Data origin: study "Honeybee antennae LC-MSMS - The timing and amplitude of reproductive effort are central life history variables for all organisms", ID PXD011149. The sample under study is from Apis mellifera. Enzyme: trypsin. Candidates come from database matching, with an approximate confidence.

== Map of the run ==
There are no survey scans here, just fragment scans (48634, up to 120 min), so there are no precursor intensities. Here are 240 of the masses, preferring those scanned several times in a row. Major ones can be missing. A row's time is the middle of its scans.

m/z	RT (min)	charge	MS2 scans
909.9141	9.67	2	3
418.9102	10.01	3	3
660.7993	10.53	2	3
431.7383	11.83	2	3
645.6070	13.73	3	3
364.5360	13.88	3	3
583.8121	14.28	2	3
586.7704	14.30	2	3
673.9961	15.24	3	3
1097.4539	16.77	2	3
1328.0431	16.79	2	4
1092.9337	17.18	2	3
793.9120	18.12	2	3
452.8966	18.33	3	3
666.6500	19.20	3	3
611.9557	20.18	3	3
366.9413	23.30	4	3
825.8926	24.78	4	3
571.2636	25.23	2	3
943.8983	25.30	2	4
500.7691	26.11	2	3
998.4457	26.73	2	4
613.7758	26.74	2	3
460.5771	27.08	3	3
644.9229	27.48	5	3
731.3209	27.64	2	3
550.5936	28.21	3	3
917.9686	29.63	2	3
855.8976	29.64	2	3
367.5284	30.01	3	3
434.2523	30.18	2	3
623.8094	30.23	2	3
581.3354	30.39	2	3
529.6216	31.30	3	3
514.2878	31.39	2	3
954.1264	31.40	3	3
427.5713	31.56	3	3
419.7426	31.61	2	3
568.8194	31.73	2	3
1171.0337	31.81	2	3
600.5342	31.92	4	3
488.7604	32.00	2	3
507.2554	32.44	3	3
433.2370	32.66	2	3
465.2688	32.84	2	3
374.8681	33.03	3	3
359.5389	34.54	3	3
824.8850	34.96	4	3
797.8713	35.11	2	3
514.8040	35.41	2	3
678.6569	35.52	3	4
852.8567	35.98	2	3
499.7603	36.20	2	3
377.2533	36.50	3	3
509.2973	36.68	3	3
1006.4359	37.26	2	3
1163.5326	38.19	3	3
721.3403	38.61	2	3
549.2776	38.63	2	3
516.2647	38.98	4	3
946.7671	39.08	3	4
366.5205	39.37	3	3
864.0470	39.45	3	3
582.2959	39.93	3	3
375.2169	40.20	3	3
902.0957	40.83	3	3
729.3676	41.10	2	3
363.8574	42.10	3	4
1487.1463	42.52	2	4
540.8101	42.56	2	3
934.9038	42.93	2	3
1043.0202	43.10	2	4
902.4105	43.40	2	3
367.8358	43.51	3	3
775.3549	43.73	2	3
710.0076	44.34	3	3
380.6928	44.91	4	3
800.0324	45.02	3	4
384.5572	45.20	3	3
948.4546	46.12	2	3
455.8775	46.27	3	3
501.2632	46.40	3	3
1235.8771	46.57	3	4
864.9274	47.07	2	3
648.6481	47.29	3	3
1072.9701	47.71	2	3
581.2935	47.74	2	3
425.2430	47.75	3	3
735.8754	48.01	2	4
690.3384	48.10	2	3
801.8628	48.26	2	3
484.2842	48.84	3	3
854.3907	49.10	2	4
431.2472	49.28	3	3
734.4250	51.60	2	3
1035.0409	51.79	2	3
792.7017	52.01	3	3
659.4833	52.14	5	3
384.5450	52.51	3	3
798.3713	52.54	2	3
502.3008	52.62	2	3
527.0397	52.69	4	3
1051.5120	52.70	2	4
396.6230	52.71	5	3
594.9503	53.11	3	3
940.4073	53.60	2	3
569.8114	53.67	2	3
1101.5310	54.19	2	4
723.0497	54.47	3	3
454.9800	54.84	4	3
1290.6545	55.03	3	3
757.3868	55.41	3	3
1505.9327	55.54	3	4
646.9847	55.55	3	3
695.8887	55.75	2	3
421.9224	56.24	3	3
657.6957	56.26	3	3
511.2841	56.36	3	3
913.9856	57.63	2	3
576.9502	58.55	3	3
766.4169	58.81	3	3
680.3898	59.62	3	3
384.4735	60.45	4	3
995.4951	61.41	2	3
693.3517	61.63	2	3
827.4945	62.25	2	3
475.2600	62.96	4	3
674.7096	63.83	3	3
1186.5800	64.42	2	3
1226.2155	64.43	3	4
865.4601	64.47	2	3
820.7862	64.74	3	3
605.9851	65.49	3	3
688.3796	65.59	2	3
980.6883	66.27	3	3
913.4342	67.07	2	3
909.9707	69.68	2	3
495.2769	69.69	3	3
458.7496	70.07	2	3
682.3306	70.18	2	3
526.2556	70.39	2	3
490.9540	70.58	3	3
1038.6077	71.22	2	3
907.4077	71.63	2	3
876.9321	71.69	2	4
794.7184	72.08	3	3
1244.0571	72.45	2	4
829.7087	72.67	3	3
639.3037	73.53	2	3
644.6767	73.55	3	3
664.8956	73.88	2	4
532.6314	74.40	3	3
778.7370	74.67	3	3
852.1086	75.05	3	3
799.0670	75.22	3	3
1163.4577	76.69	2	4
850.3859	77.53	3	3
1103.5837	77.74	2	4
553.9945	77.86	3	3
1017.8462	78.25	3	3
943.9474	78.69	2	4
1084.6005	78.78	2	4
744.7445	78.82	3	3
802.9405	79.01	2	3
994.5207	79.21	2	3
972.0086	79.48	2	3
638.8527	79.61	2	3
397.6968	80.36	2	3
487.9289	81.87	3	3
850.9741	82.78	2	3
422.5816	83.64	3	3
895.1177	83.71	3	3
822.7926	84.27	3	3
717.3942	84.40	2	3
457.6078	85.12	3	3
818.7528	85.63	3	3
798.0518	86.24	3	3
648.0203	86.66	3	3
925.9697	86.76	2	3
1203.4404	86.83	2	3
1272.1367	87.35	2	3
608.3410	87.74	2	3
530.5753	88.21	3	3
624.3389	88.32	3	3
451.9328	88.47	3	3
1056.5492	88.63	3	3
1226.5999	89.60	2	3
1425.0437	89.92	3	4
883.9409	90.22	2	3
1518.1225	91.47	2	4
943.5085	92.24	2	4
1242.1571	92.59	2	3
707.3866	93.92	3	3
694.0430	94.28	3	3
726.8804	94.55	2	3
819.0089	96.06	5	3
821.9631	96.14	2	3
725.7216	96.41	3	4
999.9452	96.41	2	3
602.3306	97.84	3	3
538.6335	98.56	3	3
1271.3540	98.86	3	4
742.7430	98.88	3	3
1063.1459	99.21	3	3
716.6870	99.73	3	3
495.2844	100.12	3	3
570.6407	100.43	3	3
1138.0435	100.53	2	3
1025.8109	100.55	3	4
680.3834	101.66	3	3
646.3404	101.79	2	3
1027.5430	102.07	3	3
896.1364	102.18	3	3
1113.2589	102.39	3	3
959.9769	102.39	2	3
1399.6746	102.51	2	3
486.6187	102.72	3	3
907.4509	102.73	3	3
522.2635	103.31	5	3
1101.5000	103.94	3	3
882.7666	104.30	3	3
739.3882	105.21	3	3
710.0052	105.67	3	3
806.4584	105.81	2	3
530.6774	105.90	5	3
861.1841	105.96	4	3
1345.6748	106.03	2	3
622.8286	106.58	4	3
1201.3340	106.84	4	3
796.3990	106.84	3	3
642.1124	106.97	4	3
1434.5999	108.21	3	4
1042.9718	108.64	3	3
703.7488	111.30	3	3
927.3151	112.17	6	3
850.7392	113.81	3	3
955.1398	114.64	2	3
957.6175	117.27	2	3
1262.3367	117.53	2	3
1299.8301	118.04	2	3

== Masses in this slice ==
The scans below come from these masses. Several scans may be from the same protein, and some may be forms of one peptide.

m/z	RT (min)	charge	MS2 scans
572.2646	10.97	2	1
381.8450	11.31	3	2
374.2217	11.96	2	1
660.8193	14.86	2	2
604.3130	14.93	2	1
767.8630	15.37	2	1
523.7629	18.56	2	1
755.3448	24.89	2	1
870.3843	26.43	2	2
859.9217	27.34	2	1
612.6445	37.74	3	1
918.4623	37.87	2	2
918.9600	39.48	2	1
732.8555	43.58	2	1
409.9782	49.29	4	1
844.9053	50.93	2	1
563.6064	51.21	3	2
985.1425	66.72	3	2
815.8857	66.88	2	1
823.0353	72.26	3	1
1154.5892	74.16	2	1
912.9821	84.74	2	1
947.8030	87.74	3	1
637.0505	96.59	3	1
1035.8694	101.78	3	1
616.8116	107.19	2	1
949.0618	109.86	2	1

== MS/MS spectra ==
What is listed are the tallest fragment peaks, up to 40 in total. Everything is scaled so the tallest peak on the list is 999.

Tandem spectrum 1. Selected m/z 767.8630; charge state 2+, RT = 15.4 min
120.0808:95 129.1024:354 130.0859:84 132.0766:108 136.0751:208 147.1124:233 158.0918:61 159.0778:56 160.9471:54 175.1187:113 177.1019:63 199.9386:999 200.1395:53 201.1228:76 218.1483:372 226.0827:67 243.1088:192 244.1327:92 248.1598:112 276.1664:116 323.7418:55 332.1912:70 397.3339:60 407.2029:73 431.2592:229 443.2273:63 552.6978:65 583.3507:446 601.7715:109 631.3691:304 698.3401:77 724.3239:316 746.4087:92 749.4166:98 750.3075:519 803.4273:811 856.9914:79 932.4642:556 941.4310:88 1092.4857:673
Ions assigned: y1-H2O at 129.1024, y1-NH3 at 130.0859, y1 at 147.1124, y2-H2O at 200.1395, b2 at 201.1228, y2 at 218.1483, internal-NQ at 243.1088, y4 at 431.2592, b4 at 443.2273, y11-H2O++ at 601.7715, y6 at 631.3691, y7 at 746.4087, y8 at 803.4273, y9 at 932.4642, y10 at 1092.4857
Sequence: ISNQC[Carbamidomethyl]EGDSLNVAK (very high)

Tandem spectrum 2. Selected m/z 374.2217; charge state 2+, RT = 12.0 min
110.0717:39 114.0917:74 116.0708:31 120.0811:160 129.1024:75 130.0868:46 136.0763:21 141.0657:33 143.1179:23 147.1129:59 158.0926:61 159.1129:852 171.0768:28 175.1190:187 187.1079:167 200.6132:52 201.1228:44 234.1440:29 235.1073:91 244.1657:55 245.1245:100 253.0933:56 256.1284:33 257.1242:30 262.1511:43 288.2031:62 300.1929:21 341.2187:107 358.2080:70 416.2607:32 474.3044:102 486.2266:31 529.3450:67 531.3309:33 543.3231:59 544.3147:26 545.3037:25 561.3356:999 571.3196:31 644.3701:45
Ions assigned: y1-NH3 at 158.0926, a2 at 159.1129, y1 at 175.1190, b2 at 187.1079, internal-LS at 201.1228, y2-NH3 at 245.1245, b3-H2O at 256.1284, y2 at 262.1511, internal-SVL at 300.1929, y3-NH3 at 358.2080, y4 at 474.3044, y5-H2O at 543.3231, y5-NH3 at 544.3147, y5 at 561.3356
Sequence: SVSVLSR (high)

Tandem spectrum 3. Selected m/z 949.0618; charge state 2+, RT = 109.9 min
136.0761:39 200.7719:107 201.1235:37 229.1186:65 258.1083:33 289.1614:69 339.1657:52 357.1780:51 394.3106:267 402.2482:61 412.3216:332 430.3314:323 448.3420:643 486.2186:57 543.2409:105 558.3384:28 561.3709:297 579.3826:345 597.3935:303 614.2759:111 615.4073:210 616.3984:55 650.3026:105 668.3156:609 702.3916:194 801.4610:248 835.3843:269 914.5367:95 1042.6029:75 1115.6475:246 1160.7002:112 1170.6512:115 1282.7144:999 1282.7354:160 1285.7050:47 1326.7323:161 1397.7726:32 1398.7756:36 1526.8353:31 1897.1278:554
Ions assigned: nothing assigned
Sequence: no reliable match

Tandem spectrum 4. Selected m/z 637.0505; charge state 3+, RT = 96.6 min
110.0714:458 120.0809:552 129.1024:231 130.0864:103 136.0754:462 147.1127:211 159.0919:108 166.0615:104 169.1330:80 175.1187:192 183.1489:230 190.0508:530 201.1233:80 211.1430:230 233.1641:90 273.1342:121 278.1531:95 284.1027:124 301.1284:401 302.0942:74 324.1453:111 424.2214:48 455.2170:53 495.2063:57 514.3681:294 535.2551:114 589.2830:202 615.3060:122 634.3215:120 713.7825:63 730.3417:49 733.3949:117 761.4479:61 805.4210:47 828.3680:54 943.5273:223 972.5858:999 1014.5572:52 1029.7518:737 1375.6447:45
Ions assigned: nothing assigned
Sequence: no peptide assigned
Seems to contain ions of: HWGNSGSNFNEYHAPIVVEQMK, 4+, precursor 636.80. Ions: y1 at 147.1127, y2 at 278.1531, b2 at 324.1453, b4 at 495.2063, y4 at 535.2551, y5 at 634.3215, y6 at 733.3949, y8 at 943.5273

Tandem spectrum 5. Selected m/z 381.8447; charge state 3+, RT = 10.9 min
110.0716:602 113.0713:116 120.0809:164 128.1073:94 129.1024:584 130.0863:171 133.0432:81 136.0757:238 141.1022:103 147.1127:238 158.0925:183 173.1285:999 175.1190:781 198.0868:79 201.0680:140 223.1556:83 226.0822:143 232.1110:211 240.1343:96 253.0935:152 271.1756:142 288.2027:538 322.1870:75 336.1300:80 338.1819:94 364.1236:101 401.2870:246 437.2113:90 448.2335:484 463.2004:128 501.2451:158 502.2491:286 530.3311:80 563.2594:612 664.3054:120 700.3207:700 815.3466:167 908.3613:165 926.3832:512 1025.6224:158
Ions assigned: imm H at 110.0716, imm C(cam) at 133.0432, y1-NH3 at 158.0925, a2 at 173.1285, y1 at 175.1190, internal-DH at 253.0935, y2-NH3 at 271.1756, y2 at 288.2027, y3 at 448.2335, y7-H2O++ at 463.2004, y4 at 563.2594, y5 at 700.3207, y6 at 815.3466, y7-NH3 at 926.3832
Sequence: SLQDHDC[Carbamidomethyl]IR (very high)

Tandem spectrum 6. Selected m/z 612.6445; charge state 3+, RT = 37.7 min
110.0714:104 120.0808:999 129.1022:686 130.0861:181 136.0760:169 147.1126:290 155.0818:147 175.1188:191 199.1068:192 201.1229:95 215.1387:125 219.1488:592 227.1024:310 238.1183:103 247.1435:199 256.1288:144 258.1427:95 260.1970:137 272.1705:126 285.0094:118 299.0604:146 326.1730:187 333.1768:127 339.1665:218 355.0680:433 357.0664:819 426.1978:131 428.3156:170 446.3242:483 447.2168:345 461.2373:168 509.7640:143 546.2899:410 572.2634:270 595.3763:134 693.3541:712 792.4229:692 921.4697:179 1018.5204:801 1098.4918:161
Ions assigned: imm F at 120.0808, y1-H2O at 129.1022, y1-NH3 at 130.0861, y1 at 147.1126, internal-PG at 155.0818, internal-PE-CO at 199.1068, a2 at 219.1488, internal-PE at 227.1024, internal-PGT-H2O at 238.1183, b2 at 247.1435, internal-PGT at 256.1288, y2-H2O at 258.1427, internal-PEV at 326.1730, y3 at 333.1768, y4 at 447.2168, y8++ at 461.2373, y9++ at 509.7640, y5 at 546.2899, internal-PGTTSQ at 572.2634, y6 at 693.3541, y7 at 792.4229, y8 at 921.4697, y9 at 1018.5204
Sequence: FVPGTTSQPEVFVNGEK (very high)

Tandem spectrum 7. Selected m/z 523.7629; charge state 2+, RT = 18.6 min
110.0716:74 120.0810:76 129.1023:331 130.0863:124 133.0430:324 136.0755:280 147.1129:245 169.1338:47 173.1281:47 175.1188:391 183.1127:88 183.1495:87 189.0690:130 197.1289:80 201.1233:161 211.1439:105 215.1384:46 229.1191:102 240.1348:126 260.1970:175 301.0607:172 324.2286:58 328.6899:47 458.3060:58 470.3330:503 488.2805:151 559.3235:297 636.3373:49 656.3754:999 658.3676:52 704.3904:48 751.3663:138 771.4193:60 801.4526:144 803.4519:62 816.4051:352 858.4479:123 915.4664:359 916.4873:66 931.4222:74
Ions assigned: y1-H2O at 129.1023, y1-NH3 at 130.0863, y1 at 147.1129, b2 at 189.0690, y2 at 260.1970, internal-PIL at 324.2286, y4 at 470.3330, y7 at 771.4193, y8 at 858.4479, y9 at 915.4664
Sequence: MGSGEDPILK (very high)

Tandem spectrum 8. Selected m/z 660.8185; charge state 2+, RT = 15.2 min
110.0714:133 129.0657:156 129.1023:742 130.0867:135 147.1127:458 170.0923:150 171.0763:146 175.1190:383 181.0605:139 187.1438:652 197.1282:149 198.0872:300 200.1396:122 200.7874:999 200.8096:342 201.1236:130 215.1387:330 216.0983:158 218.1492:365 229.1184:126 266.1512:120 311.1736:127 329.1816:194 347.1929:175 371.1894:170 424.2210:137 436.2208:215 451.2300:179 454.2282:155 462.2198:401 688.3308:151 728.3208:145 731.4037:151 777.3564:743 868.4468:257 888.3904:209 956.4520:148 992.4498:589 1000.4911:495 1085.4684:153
Ions assigned: y1-H2O at 129.1023, y1-NH3 at 130.0867, y1 at 147.1127, b2-H2O at 198.0872, y2-H2O at 200.1396, y2-NH3 at 201.1236, b2 at 216.0983, y2 at 218.1492, b3-H2O at 311.1736, b3 at 329.1816, y3 at 347.1929, y4 at 462.2198, b7-H2O at 728.3208, y7 at 777.3564, y8-NH3 at 888.3904, y9 at 992.4498, b10-H2O at 1085.4684
Sequence: QSLSQSDIDEAK (very high)

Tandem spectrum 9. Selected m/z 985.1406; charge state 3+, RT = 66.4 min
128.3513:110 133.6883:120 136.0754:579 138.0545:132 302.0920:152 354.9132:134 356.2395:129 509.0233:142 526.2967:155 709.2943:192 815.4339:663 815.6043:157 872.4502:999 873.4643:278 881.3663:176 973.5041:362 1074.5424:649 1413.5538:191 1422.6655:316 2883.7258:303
Ions assigned: imm Y at 136.0754, y9 at 815.4339, y10 at 872.4502, y11 at 973.5041, y12 at 1074.5424
Sequence: IPHMPTTGYYDAALGYQTTGPATSLGGGR (low)

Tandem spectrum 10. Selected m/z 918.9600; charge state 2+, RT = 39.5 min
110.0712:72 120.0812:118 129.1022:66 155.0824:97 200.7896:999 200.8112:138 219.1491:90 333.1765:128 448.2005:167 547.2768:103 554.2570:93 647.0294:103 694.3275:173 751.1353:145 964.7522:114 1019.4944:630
Relative to scan 6, this peptide measures about 0.99 Da heavier. Shared peaks include that scan's y3. Shifted by that mass: that scan's y4 to 448.2005, y5 to 547.2768, y9 to 1019.4944.
Ions assigned: imm F at 120.0812, y1-H2O at 129.1022, a2 at 219.1491, y3 at 333.1765, y4 at 448.2005, y5 at 547.2768, y6 at 694.3275, y9 at 1019.4944
Sequence: FVPGTTSQPEVFVN[Deamidated]GEK (high)

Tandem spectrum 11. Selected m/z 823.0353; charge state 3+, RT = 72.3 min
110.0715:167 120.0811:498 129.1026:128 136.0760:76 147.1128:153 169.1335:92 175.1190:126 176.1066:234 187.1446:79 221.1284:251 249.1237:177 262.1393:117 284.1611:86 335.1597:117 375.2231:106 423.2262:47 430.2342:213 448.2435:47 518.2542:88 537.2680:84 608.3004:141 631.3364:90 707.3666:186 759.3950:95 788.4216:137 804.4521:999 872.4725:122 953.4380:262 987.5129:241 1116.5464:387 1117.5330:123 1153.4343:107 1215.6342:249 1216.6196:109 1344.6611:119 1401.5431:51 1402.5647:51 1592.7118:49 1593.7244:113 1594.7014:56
Ions assigned: imm H at 110.0715, imm F at 120.0811, y1-H2O at 129.1026, y1 at 147.1128, a2 at 221.1284, b2 at 249.1237, y3 at 423.2262, y4 at 537.2680, y5 at 608.3004, y6 at 707.3666, y8 at 953.4380, y14 at 1592.7118
Sequence: FTIDC[Carbamidomethyl]THPAEDNIMDVANFEK (high)

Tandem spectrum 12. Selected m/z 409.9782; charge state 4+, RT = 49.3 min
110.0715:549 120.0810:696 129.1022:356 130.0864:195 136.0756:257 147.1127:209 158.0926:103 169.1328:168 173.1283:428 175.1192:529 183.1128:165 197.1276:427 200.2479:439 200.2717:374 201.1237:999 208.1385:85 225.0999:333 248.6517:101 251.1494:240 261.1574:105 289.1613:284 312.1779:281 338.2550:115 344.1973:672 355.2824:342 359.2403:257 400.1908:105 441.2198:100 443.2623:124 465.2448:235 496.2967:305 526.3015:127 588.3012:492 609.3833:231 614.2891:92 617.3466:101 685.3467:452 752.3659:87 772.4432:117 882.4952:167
Ions assigned: imm H at 110.0715, imm Y at 136.0756, y1-NH3 at 158.0926, a2 at 173.1283, y1 at 175.1192, b2-H2O at 183.1128, b2 at 201.1237, y4++ at 248.6517, y3 at 359.2403, y4 at 496.2967, y5 at 609.3833, y6 at 772.4432
Sequence: LSHLGTGAQYLHLAR (high)

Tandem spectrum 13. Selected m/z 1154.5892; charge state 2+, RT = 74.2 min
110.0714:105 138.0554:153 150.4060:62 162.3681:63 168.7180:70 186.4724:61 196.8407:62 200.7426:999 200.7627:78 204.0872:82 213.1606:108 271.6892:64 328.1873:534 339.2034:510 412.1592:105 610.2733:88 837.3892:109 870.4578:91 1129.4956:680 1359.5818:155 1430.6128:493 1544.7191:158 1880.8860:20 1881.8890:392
Ions assigned: b2 at 213.1606, b3 at 328.1873, y9 at 1129.4956, y11 at 1359.5818, y12 at 1430.6128, y16 at 1881.8890
Sequence: VIDVPLQIATEPTNGVC[Carbamidomethyl]YYR (high)

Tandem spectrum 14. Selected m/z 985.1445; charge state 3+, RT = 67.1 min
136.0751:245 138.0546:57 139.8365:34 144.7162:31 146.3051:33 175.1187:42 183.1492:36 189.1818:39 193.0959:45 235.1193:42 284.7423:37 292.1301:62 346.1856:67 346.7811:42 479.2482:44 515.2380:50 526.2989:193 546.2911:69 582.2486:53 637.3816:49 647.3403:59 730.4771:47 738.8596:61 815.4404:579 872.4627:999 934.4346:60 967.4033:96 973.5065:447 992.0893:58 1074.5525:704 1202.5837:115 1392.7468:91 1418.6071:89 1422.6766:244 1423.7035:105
Ions assigned: imm Y at 136.0751, y1 at 175.1187, a2 at 183.1492, internal-PH at 235.1193, internal-YQ at 292.1301, y4 at 346.1856, b4 at 479.2482, y6 at 546.2911, y7 at 647.3403, y9 at 815.4404, y10 at 872.4627, y11 at 973.5065, y12 at 1074.5525, y15 at 1422.6766
Sequence: IPHMPTTGYYDAALGYQTTGPATSLGGGR (high)

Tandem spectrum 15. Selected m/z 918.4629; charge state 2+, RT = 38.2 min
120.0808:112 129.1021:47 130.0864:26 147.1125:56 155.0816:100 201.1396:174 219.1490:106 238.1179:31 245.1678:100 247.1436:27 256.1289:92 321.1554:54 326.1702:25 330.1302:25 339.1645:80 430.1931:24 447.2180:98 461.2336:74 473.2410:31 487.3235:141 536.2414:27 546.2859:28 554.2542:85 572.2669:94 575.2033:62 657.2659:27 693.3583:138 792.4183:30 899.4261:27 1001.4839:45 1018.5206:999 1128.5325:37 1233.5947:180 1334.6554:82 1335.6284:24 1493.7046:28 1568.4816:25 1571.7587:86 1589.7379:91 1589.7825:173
The same neutral mass as scan 6, in a different charge state and at about the same time. Shared peaks include that scan's b2, y1, y4, y5, y6, y7, y8++ and y9.
Ions assigned: imm F at 120.0808, y1-H2O at 129.1021, y1-NH3 at 130.0864, y1 at 147.1125, internal-PG at 155.0816, a2 at 219.1490, internal-PGT-H2O at 238.1179, b2 at 247.1436, internal-PGT at 256.1289, internal-PEV at 326.1702, y4-NH3 at 430.1931, y4 at 447.2180, y8++ at 461.2336, internal-PEVF at 473.2410, y5 at 546.2859, internal-PGTTSQ at 572.2669, y6 at 693.3583, y7 at 792.4183, y9-NH3 at 1001.4839, y9 at 1018.5206, y11 at 1233.5947, y12 at 1334.6554, y15-H2O at 1571.7587, y15 at 1589.7825
Sequence: FVPGTTSQPEVFVNGEK (very high)

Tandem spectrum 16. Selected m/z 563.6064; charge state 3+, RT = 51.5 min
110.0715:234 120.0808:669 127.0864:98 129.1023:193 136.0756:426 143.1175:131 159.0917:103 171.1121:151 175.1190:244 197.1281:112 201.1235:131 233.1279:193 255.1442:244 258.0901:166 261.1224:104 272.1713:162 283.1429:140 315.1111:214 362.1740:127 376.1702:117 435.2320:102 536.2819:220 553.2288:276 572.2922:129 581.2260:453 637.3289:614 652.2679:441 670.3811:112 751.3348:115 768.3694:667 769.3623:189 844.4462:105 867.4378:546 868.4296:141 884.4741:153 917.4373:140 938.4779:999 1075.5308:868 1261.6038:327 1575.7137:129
Ions assigned: imm H at 110.0715, imm Y at 136.0756, a2 at 143.1175, imm W at 159.0917, b2 at 171.1121, y1 at 175.1190, internal-YP-CO at 233.1279, y2-NH3 at 255.1442, internal-PC[Carbamidomethyl] at 258.0901, internal-YP at 261.1224, y2 at 272.1713, internal-GPC[Carbamidomethyl] at 315.1111, b6++ at 376.1702, y3 at 435.2320, y4 at 536.2819, internal-PC[Carbamidomethyl]WH at 581.2260, y5 at 637.3289, internal-PC[Carbamidomethyl]WHA at 652.2679, b6 at 751.3348, y6 at 768.3694, y7 at 867.4378, y8 at 938.4779, y9 at 1075.5308, y10 at 1261.6038, y13 at 1575.7137
Sequence: LGPC[Carbamidomethyl]WHAVMTTYPR (very high)

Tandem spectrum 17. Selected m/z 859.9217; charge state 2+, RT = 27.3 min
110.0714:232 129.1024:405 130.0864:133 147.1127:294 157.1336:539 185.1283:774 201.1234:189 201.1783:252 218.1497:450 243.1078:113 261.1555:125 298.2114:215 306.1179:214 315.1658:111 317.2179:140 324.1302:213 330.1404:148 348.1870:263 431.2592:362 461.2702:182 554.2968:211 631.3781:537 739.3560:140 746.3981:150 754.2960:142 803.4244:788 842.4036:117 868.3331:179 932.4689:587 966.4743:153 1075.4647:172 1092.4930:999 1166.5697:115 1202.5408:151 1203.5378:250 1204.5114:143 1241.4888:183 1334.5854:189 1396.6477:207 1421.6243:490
Against scan 1, the neutral mass is about 184.12 Da heavier. Recurring here: that scan's y1, y2, y4, y6, y7, y8, y9 and y10.
Ions assigned: y1-H2O at 129.1024, y1-NH3 at 130.0864, y1 at 147.1127, a2 at 157.1336, b2 at 185.1283, y2-NH3 at 201.1234, y2 at 218.1497, internal-NQ at 243.1078, b3 at 298.2114, internal-ISN at 315.1658, y3 at 317.2179, internal-SNQ at 330.1404, y4 at 431.2592, y6 at 631.3781, y7 at 746.3981, y8 at 803.4244, y9 at 932.4689, y10-NH3 at 1075.4647, y10 at 1092.4930, y11-H2O at 1202.5408, y11-NH3 at 1203.5378, y12 at 1334.5854, y13 at 1421.6243
Sequence: ALISNQC[Carbamidomethyl]EGDSLNVAK (very high)

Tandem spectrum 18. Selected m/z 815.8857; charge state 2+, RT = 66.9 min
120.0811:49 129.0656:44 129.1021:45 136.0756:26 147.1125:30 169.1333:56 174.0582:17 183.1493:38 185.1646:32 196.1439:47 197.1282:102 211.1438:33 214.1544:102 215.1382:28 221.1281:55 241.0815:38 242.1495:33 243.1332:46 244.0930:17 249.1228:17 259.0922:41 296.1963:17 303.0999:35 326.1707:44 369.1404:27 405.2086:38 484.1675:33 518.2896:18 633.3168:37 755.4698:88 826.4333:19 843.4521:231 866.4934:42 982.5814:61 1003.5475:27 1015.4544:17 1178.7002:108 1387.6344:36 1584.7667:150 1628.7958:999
Ions assigned: y1-H2O at 129.1021, y1 at 147.1125, b1 at 174.0582, b2 at 303.0999, y4 at 405.2086, y5 at 518.2896, y6 at 633.3168, y8-NH3 at 826.4333, y8 at 843.4521
Sequence: [Acetyl]-MEEQDIPIDINSGK (high)

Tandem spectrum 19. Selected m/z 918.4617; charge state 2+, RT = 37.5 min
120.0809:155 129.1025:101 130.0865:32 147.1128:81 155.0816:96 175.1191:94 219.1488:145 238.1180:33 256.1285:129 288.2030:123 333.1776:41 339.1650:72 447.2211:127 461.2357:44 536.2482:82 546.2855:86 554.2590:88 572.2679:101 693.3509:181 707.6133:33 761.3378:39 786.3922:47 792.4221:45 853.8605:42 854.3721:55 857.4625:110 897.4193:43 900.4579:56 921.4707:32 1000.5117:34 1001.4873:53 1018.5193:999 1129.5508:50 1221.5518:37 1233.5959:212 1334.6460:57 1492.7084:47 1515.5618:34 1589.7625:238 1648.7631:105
The same precursor as scan 15. Recurring here: scan 15's y5, y6, y7, y8++, y9, y11, y12 and y15.
Ions assigned: imm F at 120.0809, y1-H2O at 129.1025, y1-NH3 at 130.0865, y1 at 147.1128, internal-PG at 155.0816, a2 at 219.1488, internal-PGT-H2O at 238.1180, internal-PGT at 256.1285, y3 at 333.1776, y4 at 447.2211, y8++ at 461.2357, y5 at 546.2855, internal-PGTTSQ at 572.2679, y6 at 693.3509, y15-H2O++ at 786.3922, y7 at 792.4221, y8 at 921.4707, y9-H2O at 1000.5117, y9-NH3 at 1001.4873, y9 at 1018.5193, y10-NH3 at 1129.5508, y11 at 1233.5959, y12 at 1334.6460, y14 at 1492.7084, y15 at 1589.7625
Sequence: FVPGTTSQPEVFVNGEK (very high)

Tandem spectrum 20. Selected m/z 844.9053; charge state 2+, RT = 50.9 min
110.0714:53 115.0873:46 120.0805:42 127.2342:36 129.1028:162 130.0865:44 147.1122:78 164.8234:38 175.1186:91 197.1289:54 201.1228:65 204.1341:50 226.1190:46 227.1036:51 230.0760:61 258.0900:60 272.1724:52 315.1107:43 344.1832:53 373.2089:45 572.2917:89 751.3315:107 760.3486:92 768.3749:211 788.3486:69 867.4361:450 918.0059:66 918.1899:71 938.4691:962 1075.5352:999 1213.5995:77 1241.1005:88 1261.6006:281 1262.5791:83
The same neutral mass as scan 16, at another charge. Shared peaks include that scan's b6, y1, y2, y6, y7, y8, y9 and y10.
Ions assigned: imm H at 110.0714, y1 at 175.1186, internal-PC[Carbamidomethyl] at 258.0900, y2 at 272.1724, internal-GPC[Carbamidomethyl] at 315.1107, b6 at 751.3315, y6 at 768.3749, y13++ at 788.3486, y7 at 867.4361, y8 at 938.4691, y9 at 1075.5352, y10 at 1261.6006
Sequence: LGPC[Carbamidomethyl]WHAVMTTYPR (very high)

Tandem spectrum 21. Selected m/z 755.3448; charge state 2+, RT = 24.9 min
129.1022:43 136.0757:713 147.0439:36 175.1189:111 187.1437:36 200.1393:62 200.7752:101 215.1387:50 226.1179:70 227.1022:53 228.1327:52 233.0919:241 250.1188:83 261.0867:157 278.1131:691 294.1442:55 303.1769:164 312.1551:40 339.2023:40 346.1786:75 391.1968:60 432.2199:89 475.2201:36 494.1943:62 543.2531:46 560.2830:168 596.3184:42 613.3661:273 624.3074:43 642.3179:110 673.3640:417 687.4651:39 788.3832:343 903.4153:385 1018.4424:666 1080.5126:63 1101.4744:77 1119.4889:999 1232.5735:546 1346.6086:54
Ions assigned: imm Y at 136.0757, y1 at 175.1189, internal-LT-CO at 187.1437, internal-NL-CO at 200.1393, internal-LT at 215.1387, internal-NL at 228.1327, a2 at 250.1188, b2-NH3 at 261.0867, b2 at 278.1131, y2 at 303.1769, b3 at 391.1968, y3 at 432.2199, b4-NH3 at 475.2201, y4-NH3 at 543.2531, y4 at 560.2830, y5 at 673.3640, y6 at 788.3832, y7 at 903.4153, y8 at 1018.4424, y9-H2O at 1101.4744, y9 at 1119.4889, y10 at 1232.5735, y11 at 1346.6086
Sequence: YNLTDDDIQEQR (very high)

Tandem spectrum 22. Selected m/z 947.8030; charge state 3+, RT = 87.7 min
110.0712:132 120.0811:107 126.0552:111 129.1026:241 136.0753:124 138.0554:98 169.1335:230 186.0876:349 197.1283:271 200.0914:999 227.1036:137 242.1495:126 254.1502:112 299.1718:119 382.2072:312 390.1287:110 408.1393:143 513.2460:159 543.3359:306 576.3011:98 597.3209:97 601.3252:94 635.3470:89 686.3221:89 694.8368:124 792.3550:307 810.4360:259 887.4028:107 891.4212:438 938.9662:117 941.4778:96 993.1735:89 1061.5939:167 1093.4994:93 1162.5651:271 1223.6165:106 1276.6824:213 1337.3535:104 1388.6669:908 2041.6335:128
Ions assigned: y1-H2O at 129.1026, b2 at 186.0876, internal-PVG at 254.1502, b3 at 299.1718, internal-PVGQ at 382.2072, internal-PVGQM at 513.2460, internal-PEGTIV at 597.3209, y12-NH3++ at 686.3221, y12++ at 694.8368, y6 at 792.3550, b8 at 810.4360, y7 at 891.4212, b9 at 941.4778, y10 at 1162.5651, y12 at 1388.6669
Sequence: ANLQIGNVMPVGQMPEGTIVC[Carbamidomethyl]NLEEK (high)

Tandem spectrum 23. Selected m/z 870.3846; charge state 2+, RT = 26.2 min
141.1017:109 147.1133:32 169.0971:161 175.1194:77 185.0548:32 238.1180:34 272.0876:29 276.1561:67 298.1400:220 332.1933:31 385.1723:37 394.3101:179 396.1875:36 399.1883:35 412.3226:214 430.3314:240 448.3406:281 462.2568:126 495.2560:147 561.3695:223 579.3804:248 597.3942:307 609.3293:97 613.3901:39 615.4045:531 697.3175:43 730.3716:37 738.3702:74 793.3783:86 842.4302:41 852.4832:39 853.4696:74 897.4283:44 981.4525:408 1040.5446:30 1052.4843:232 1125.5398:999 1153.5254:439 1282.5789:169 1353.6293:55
Ions assigned: y1 at 147.1133, b2-H2O at 185.0548, b3-H2O at 272.0876, y2 at 276.1561, internal-PAE at 298.1400, internal-SPAE at 385.1723, internal-PAET at 399.1883, y4 at 462.2568, y5 at 609.3293, y6 at 738.3702, y9 at 981.4525, y10 at 1052.4843, y11 at 1153.5254, y12 at 1282.5789, y13 at 1353.6293
Sequence: DSSPAETAGGEEFSVEK (very high)

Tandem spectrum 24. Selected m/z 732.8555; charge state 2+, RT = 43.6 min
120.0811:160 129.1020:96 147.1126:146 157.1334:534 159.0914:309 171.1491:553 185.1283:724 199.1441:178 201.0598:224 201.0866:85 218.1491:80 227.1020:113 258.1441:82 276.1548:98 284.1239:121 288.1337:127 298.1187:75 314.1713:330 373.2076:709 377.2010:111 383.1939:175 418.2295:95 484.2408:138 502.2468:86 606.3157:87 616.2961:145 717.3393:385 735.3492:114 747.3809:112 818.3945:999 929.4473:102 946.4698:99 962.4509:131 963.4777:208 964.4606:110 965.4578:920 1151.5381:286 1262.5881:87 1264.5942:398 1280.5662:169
Ions assigned: imm F at 120.0811, y1-H2O at 129.1020, y1 at 147.1126, a2 at 157.1334, imm W at 159.0914, b2 at 185.1283, internal-AE at 201.0866, internal-EP at 227.1020, y2-H2O at 258.1441, y2 at 276.1548, b3 at 314.1713, y3 at 373.2076, y4-H2O at 484.2408, y4 at 502.2468, y5 at 616.2961, y6 at 717.3393, y7 at 818.3945, y8 at 965.4578, y9 at 1151.5381, y10 at 1280.5662
Sequence: LAEWFTTNEPEK (very high)

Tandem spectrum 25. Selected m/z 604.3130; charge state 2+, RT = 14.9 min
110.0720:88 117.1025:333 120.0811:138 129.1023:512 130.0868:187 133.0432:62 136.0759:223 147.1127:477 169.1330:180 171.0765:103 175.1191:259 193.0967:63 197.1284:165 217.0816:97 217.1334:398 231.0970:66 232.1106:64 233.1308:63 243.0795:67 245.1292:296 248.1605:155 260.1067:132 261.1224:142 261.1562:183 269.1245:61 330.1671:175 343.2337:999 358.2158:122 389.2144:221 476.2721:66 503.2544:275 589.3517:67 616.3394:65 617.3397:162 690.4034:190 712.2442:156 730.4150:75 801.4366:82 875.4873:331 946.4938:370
Ions assigned: y1-H2O at 129.1023, y1-NH3 at 130.0868, y1 at 147.1127, y2 at 248.1605, internal-TLD at 330.1671, y3-H2O at 343.2337, y4 at 476.2721, y5 at 589.3517, y6 at 690.4034, y7-NH3 at 801.4366, y8 at 875.4873
Sequence: GSSTGQTLDITK (very high)

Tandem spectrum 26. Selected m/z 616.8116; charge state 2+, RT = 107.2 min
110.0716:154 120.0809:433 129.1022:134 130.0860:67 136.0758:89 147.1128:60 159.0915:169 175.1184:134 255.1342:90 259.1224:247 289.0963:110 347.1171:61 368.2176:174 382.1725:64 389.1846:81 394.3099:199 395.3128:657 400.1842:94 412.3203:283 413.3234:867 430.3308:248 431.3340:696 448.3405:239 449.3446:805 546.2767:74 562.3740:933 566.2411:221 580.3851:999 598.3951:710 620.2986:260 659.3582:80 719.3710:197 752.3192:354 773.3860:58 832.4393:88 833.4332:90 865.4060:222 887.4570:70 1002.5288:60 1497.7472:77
Ions assigned: nothing assigned
Sequence: none found

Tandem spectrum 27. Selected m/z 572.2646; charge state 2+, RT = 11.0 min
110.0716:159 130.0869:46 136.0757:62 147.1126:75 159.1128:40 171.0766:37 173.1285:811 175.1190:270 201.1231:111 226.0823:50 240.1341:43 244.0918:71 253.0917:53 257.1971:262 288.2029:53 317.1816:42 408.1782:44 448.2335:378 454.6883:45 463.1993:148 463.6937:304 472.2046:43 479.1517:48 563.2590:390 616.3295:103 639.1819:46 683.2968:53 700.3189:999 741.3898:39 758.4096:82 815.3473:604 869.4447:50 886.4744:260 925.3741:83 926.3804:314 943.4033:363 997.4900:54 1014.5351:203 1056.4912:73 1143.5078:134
Same neutral mass as scan 5, at another charge and at about the same time. Recurring here: that scan's y1, y2, y3, y4, y5 and y6.
Ions assigned: imm H at 110.0716, a2 at 173.1285, y1 at 175.1190, b2 at 201.1231, internal-QD at 244.0918, internal-DH at 253.0917, y2 at 288.2029, y6++ at 408.1782, y3 at 448.2335, y7-H2O++ at 463.1993, y7-NH3++ at 463.6937, y7++ at 472.2046, y4 at 563.2590, y5-NH3 at 683.2968, y5 at 700.3189, y6 at 815.3473, y7-NH3 at 926.3804, y7 at 943.4033, y8 at 1056.4912
Sequence: SLQDHDC[Carbamidomethyl]IR (very high)

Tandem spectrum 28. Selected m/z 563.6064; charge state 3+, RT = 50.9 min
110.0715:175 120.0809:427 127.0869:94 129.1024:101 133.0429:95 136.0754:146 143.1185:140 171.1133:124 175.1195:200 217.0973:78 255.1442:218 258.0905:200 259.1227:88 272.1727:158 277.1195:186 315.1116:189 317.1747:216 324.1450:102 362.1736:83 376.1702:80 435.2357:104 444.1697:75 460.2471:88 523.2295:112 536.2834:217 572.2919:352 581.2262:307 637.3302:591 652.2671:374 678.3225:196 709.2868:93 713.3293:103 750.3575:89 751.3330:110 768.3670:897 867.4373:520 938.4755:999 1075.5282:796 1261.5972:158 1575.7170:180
Same precursor as scan 16. Recurring here: scan 16's y4, y5, y6, y7, y8, y9, y10 and y13.
Ions assigned: imm H at 110.0715, imm C(cam) at 133.0429, imm Y at 136.0754, a2 at 143.1185, b2 at 171.1133, y1 at 175.1195, y2-NH3 at 255.1442, internal-PC[Carbamidomethyl] at 258.0905, y2 at 272.1727, internal-GPC[Carbamidomethyl] at 315.1116, internal-WH at 324.1450, internal-TYP at 362.1736, b6++ at 376.1702, y3 at 435.2357, internal-PC[Carbamidomethyl]W at 444.1697, y4 at 536.2834, internal-PC[Carbamidomethyl]WH at 581.2262, y5 at 637.3302, internal-PC[Carbamidomethyl]WHA at 652.2671, y6-H2O at 750.3575, b6 at 751.3330, y6 at 768.3670, y7 at 867.4373, y8 at 938.4755, y9 at 1075.5282, y10 at 1261.5972, y13 at 1575.7170
Sequence: LGPC[Carbamidomethyl]WHAVMTTYPR (very high)

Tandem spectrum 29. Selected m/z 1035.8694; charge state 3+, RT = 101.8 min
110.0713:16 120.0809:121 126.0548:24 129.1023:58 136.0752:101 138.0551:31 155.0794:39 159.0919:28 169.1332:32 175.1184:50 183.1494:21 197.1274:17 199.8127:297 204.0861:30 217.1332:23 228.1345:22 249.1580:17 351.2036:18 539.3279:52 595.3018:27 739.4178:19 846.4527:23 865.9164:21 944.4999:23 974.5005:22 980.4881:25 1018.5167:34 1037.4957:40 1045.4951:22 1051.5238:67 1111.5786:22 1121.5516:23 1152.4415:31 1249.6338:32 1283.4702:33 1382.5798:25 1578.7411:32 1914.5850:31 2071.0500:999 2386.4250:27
Ions assigned: nothing assigned
Sequence: unassigned

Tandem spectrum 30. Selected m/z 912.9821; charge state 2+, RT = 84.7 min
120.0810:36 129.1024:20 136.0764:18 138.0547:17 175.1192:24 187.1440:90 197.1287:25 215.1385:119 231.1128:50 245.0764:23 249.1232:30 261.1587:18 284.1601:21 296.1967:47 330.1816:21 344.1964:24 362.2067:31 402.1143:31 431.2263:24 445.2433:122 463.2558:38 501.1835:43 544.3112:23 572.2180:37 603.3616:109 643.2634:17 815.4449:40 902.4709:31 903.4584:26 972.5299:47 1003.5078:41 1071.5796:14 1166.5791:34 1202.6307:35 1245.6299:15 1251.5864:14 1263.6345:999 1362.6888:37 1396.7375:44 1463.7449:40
Ions assigned: imm F at 120.0810, imm Y at 136.0764, y1 at 175.1192, a2 at 187.1440, b2-H2O at 197.1287, b2 at 215.1385, internal-FT-H2O at 231.1128, internal-FT at 249.1232, internal-IF at 261.1587, b3-H2O at 344.1964, b3 at 362.2067, b4-H2O at 445.2433, b4 at 463.2558, b5-H2O at 544.3112, y5 at 603.3616, y7 at 815.4449, y8 at 902.4709, y9 at 1003.5078, y10 at 1166.5791, y11-H2O at 1245.6299, y11 at 1263.6345, y12 at 1362.6888, y13 at 1463.7449
Sequence: TIFTVPYTSPDFAPLR (very high)

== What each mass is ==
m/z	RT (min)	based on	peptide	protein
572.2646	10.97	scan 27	SLQDHDC[Carbamidomethyl]IR	Vg
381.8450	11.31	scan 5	SLQDHDC[Carbamidomethyl]IR	Vg
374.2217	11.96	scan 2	SVSVLSR	Vg
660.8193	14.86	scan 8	QSLSQSDIDEAK	Presequence protease, mitochondrial (A0A7M7H675)
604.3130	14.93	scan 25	GSSTGQTLDITK	Protein lingerer isoform X1 (A0A7M7L6C8)
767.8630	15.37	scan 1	ISNQC[Carbamidomethyl]EGDSLNVAK	Vg
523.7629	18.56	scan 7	MGSGEDPILK	Protein lingerer isoform X1 (A0A7M7L6C8)
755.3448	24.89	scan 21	YNLTDDDIQEQR	Presequence protease, mitochondrial (A0A7M7H675)
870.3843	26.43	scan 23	DSSPAETAGGEEFSVEK	Heterochromatin protein 1 (A0A7M7R4G9)
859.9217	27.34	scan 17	ALISNQC[Carbamidomethyl]EGDSLNVAK	Vg
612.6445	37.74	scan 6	FVPGTTSQPEVFVNGEK	Vg
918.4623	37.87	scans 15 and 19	FVPGTTSQPEVFVNGEK	Vg
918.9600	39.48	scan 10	FVPGTTSQPEVFVN[Deamidated]GEK	Vg
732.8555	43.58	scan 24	LAEWFTTNEPEK	CSP1
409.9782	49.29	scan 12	LSHLGTGAQYLHLAR	Presequence protease, mitochondrial (A0A7M7H675)
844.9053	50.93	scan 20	LGPC[Carbamidomethyl]WHAVMTTYPR	Vg
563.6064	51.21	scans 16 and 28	LGPC[Carbamidomethyl]WHAVMTTYPR	Vg
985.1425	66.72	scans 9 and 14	IPHMPTTGYYDAALGYQTTGPATSLGGGR	Protein lingerer isoform X1 (A0A7M7L6C8)
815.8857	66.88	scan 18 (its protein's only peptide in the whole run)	[Acetyl]-MEEQDIPIDINSGK	CDK5 regulatory subunit-associated protein 3 (A0A7M7LMA2) (rests on one peptide)
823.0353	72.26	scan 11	FTIDC[Carbamidomethyl]THPAEDNIMDVANFEK	Large ribosomal subunit protein eL22 (A0A7M7TG36)
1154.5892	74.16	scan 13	VIDVPLQIATEPTNGVC[Carbamidomethyl]YYR	Presequence protease, mitochondrial (A0A7M7H675)
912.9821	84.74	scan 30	TIFTVPYTSPDFAPLR	Presequence protease, mitochondrial (A0A7M7H675)
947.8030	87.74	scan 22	ANLQIGNVMPVGQMPEGTIVC[Carbamidomethyl]NLEEK	Large ribosomal subunit protein uL2 (A0A7M7R4I4)
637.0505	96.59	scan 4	not assigned	-
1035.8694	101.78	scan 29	not assigned	-
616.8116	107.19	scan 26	not assigned	-
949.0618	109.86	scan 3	not assigned	-

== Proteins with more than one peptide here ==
- Scans 1, 2, 5, 6, 10, 15, 16, 17, 19, 20, 27 and 28: 6 peptides of Vitellogenin (Vg, Q868N5). These scans cover residues 1463-1476, 1493-1499, 1519-1535 and 1628-1652 of its 1770 residues.
- Scans 7, 14 and 25: 3 peptides of Protein lingerer isoform X1 (LOC413433, A0A7M7L6C8). These scans cover residues 59-68, 524-535 and 851-879 of its 1139 residues. Scan 9 may belong here too.
- Scans 8, 12, 13, 21 and 30: 5 peptides of Presequence protease, mitochondrial (413657, A0A7M7H675). These scans cover residues 76-90, 589-608, 849-864, 925-936 and 959-970 of its 1033 residues.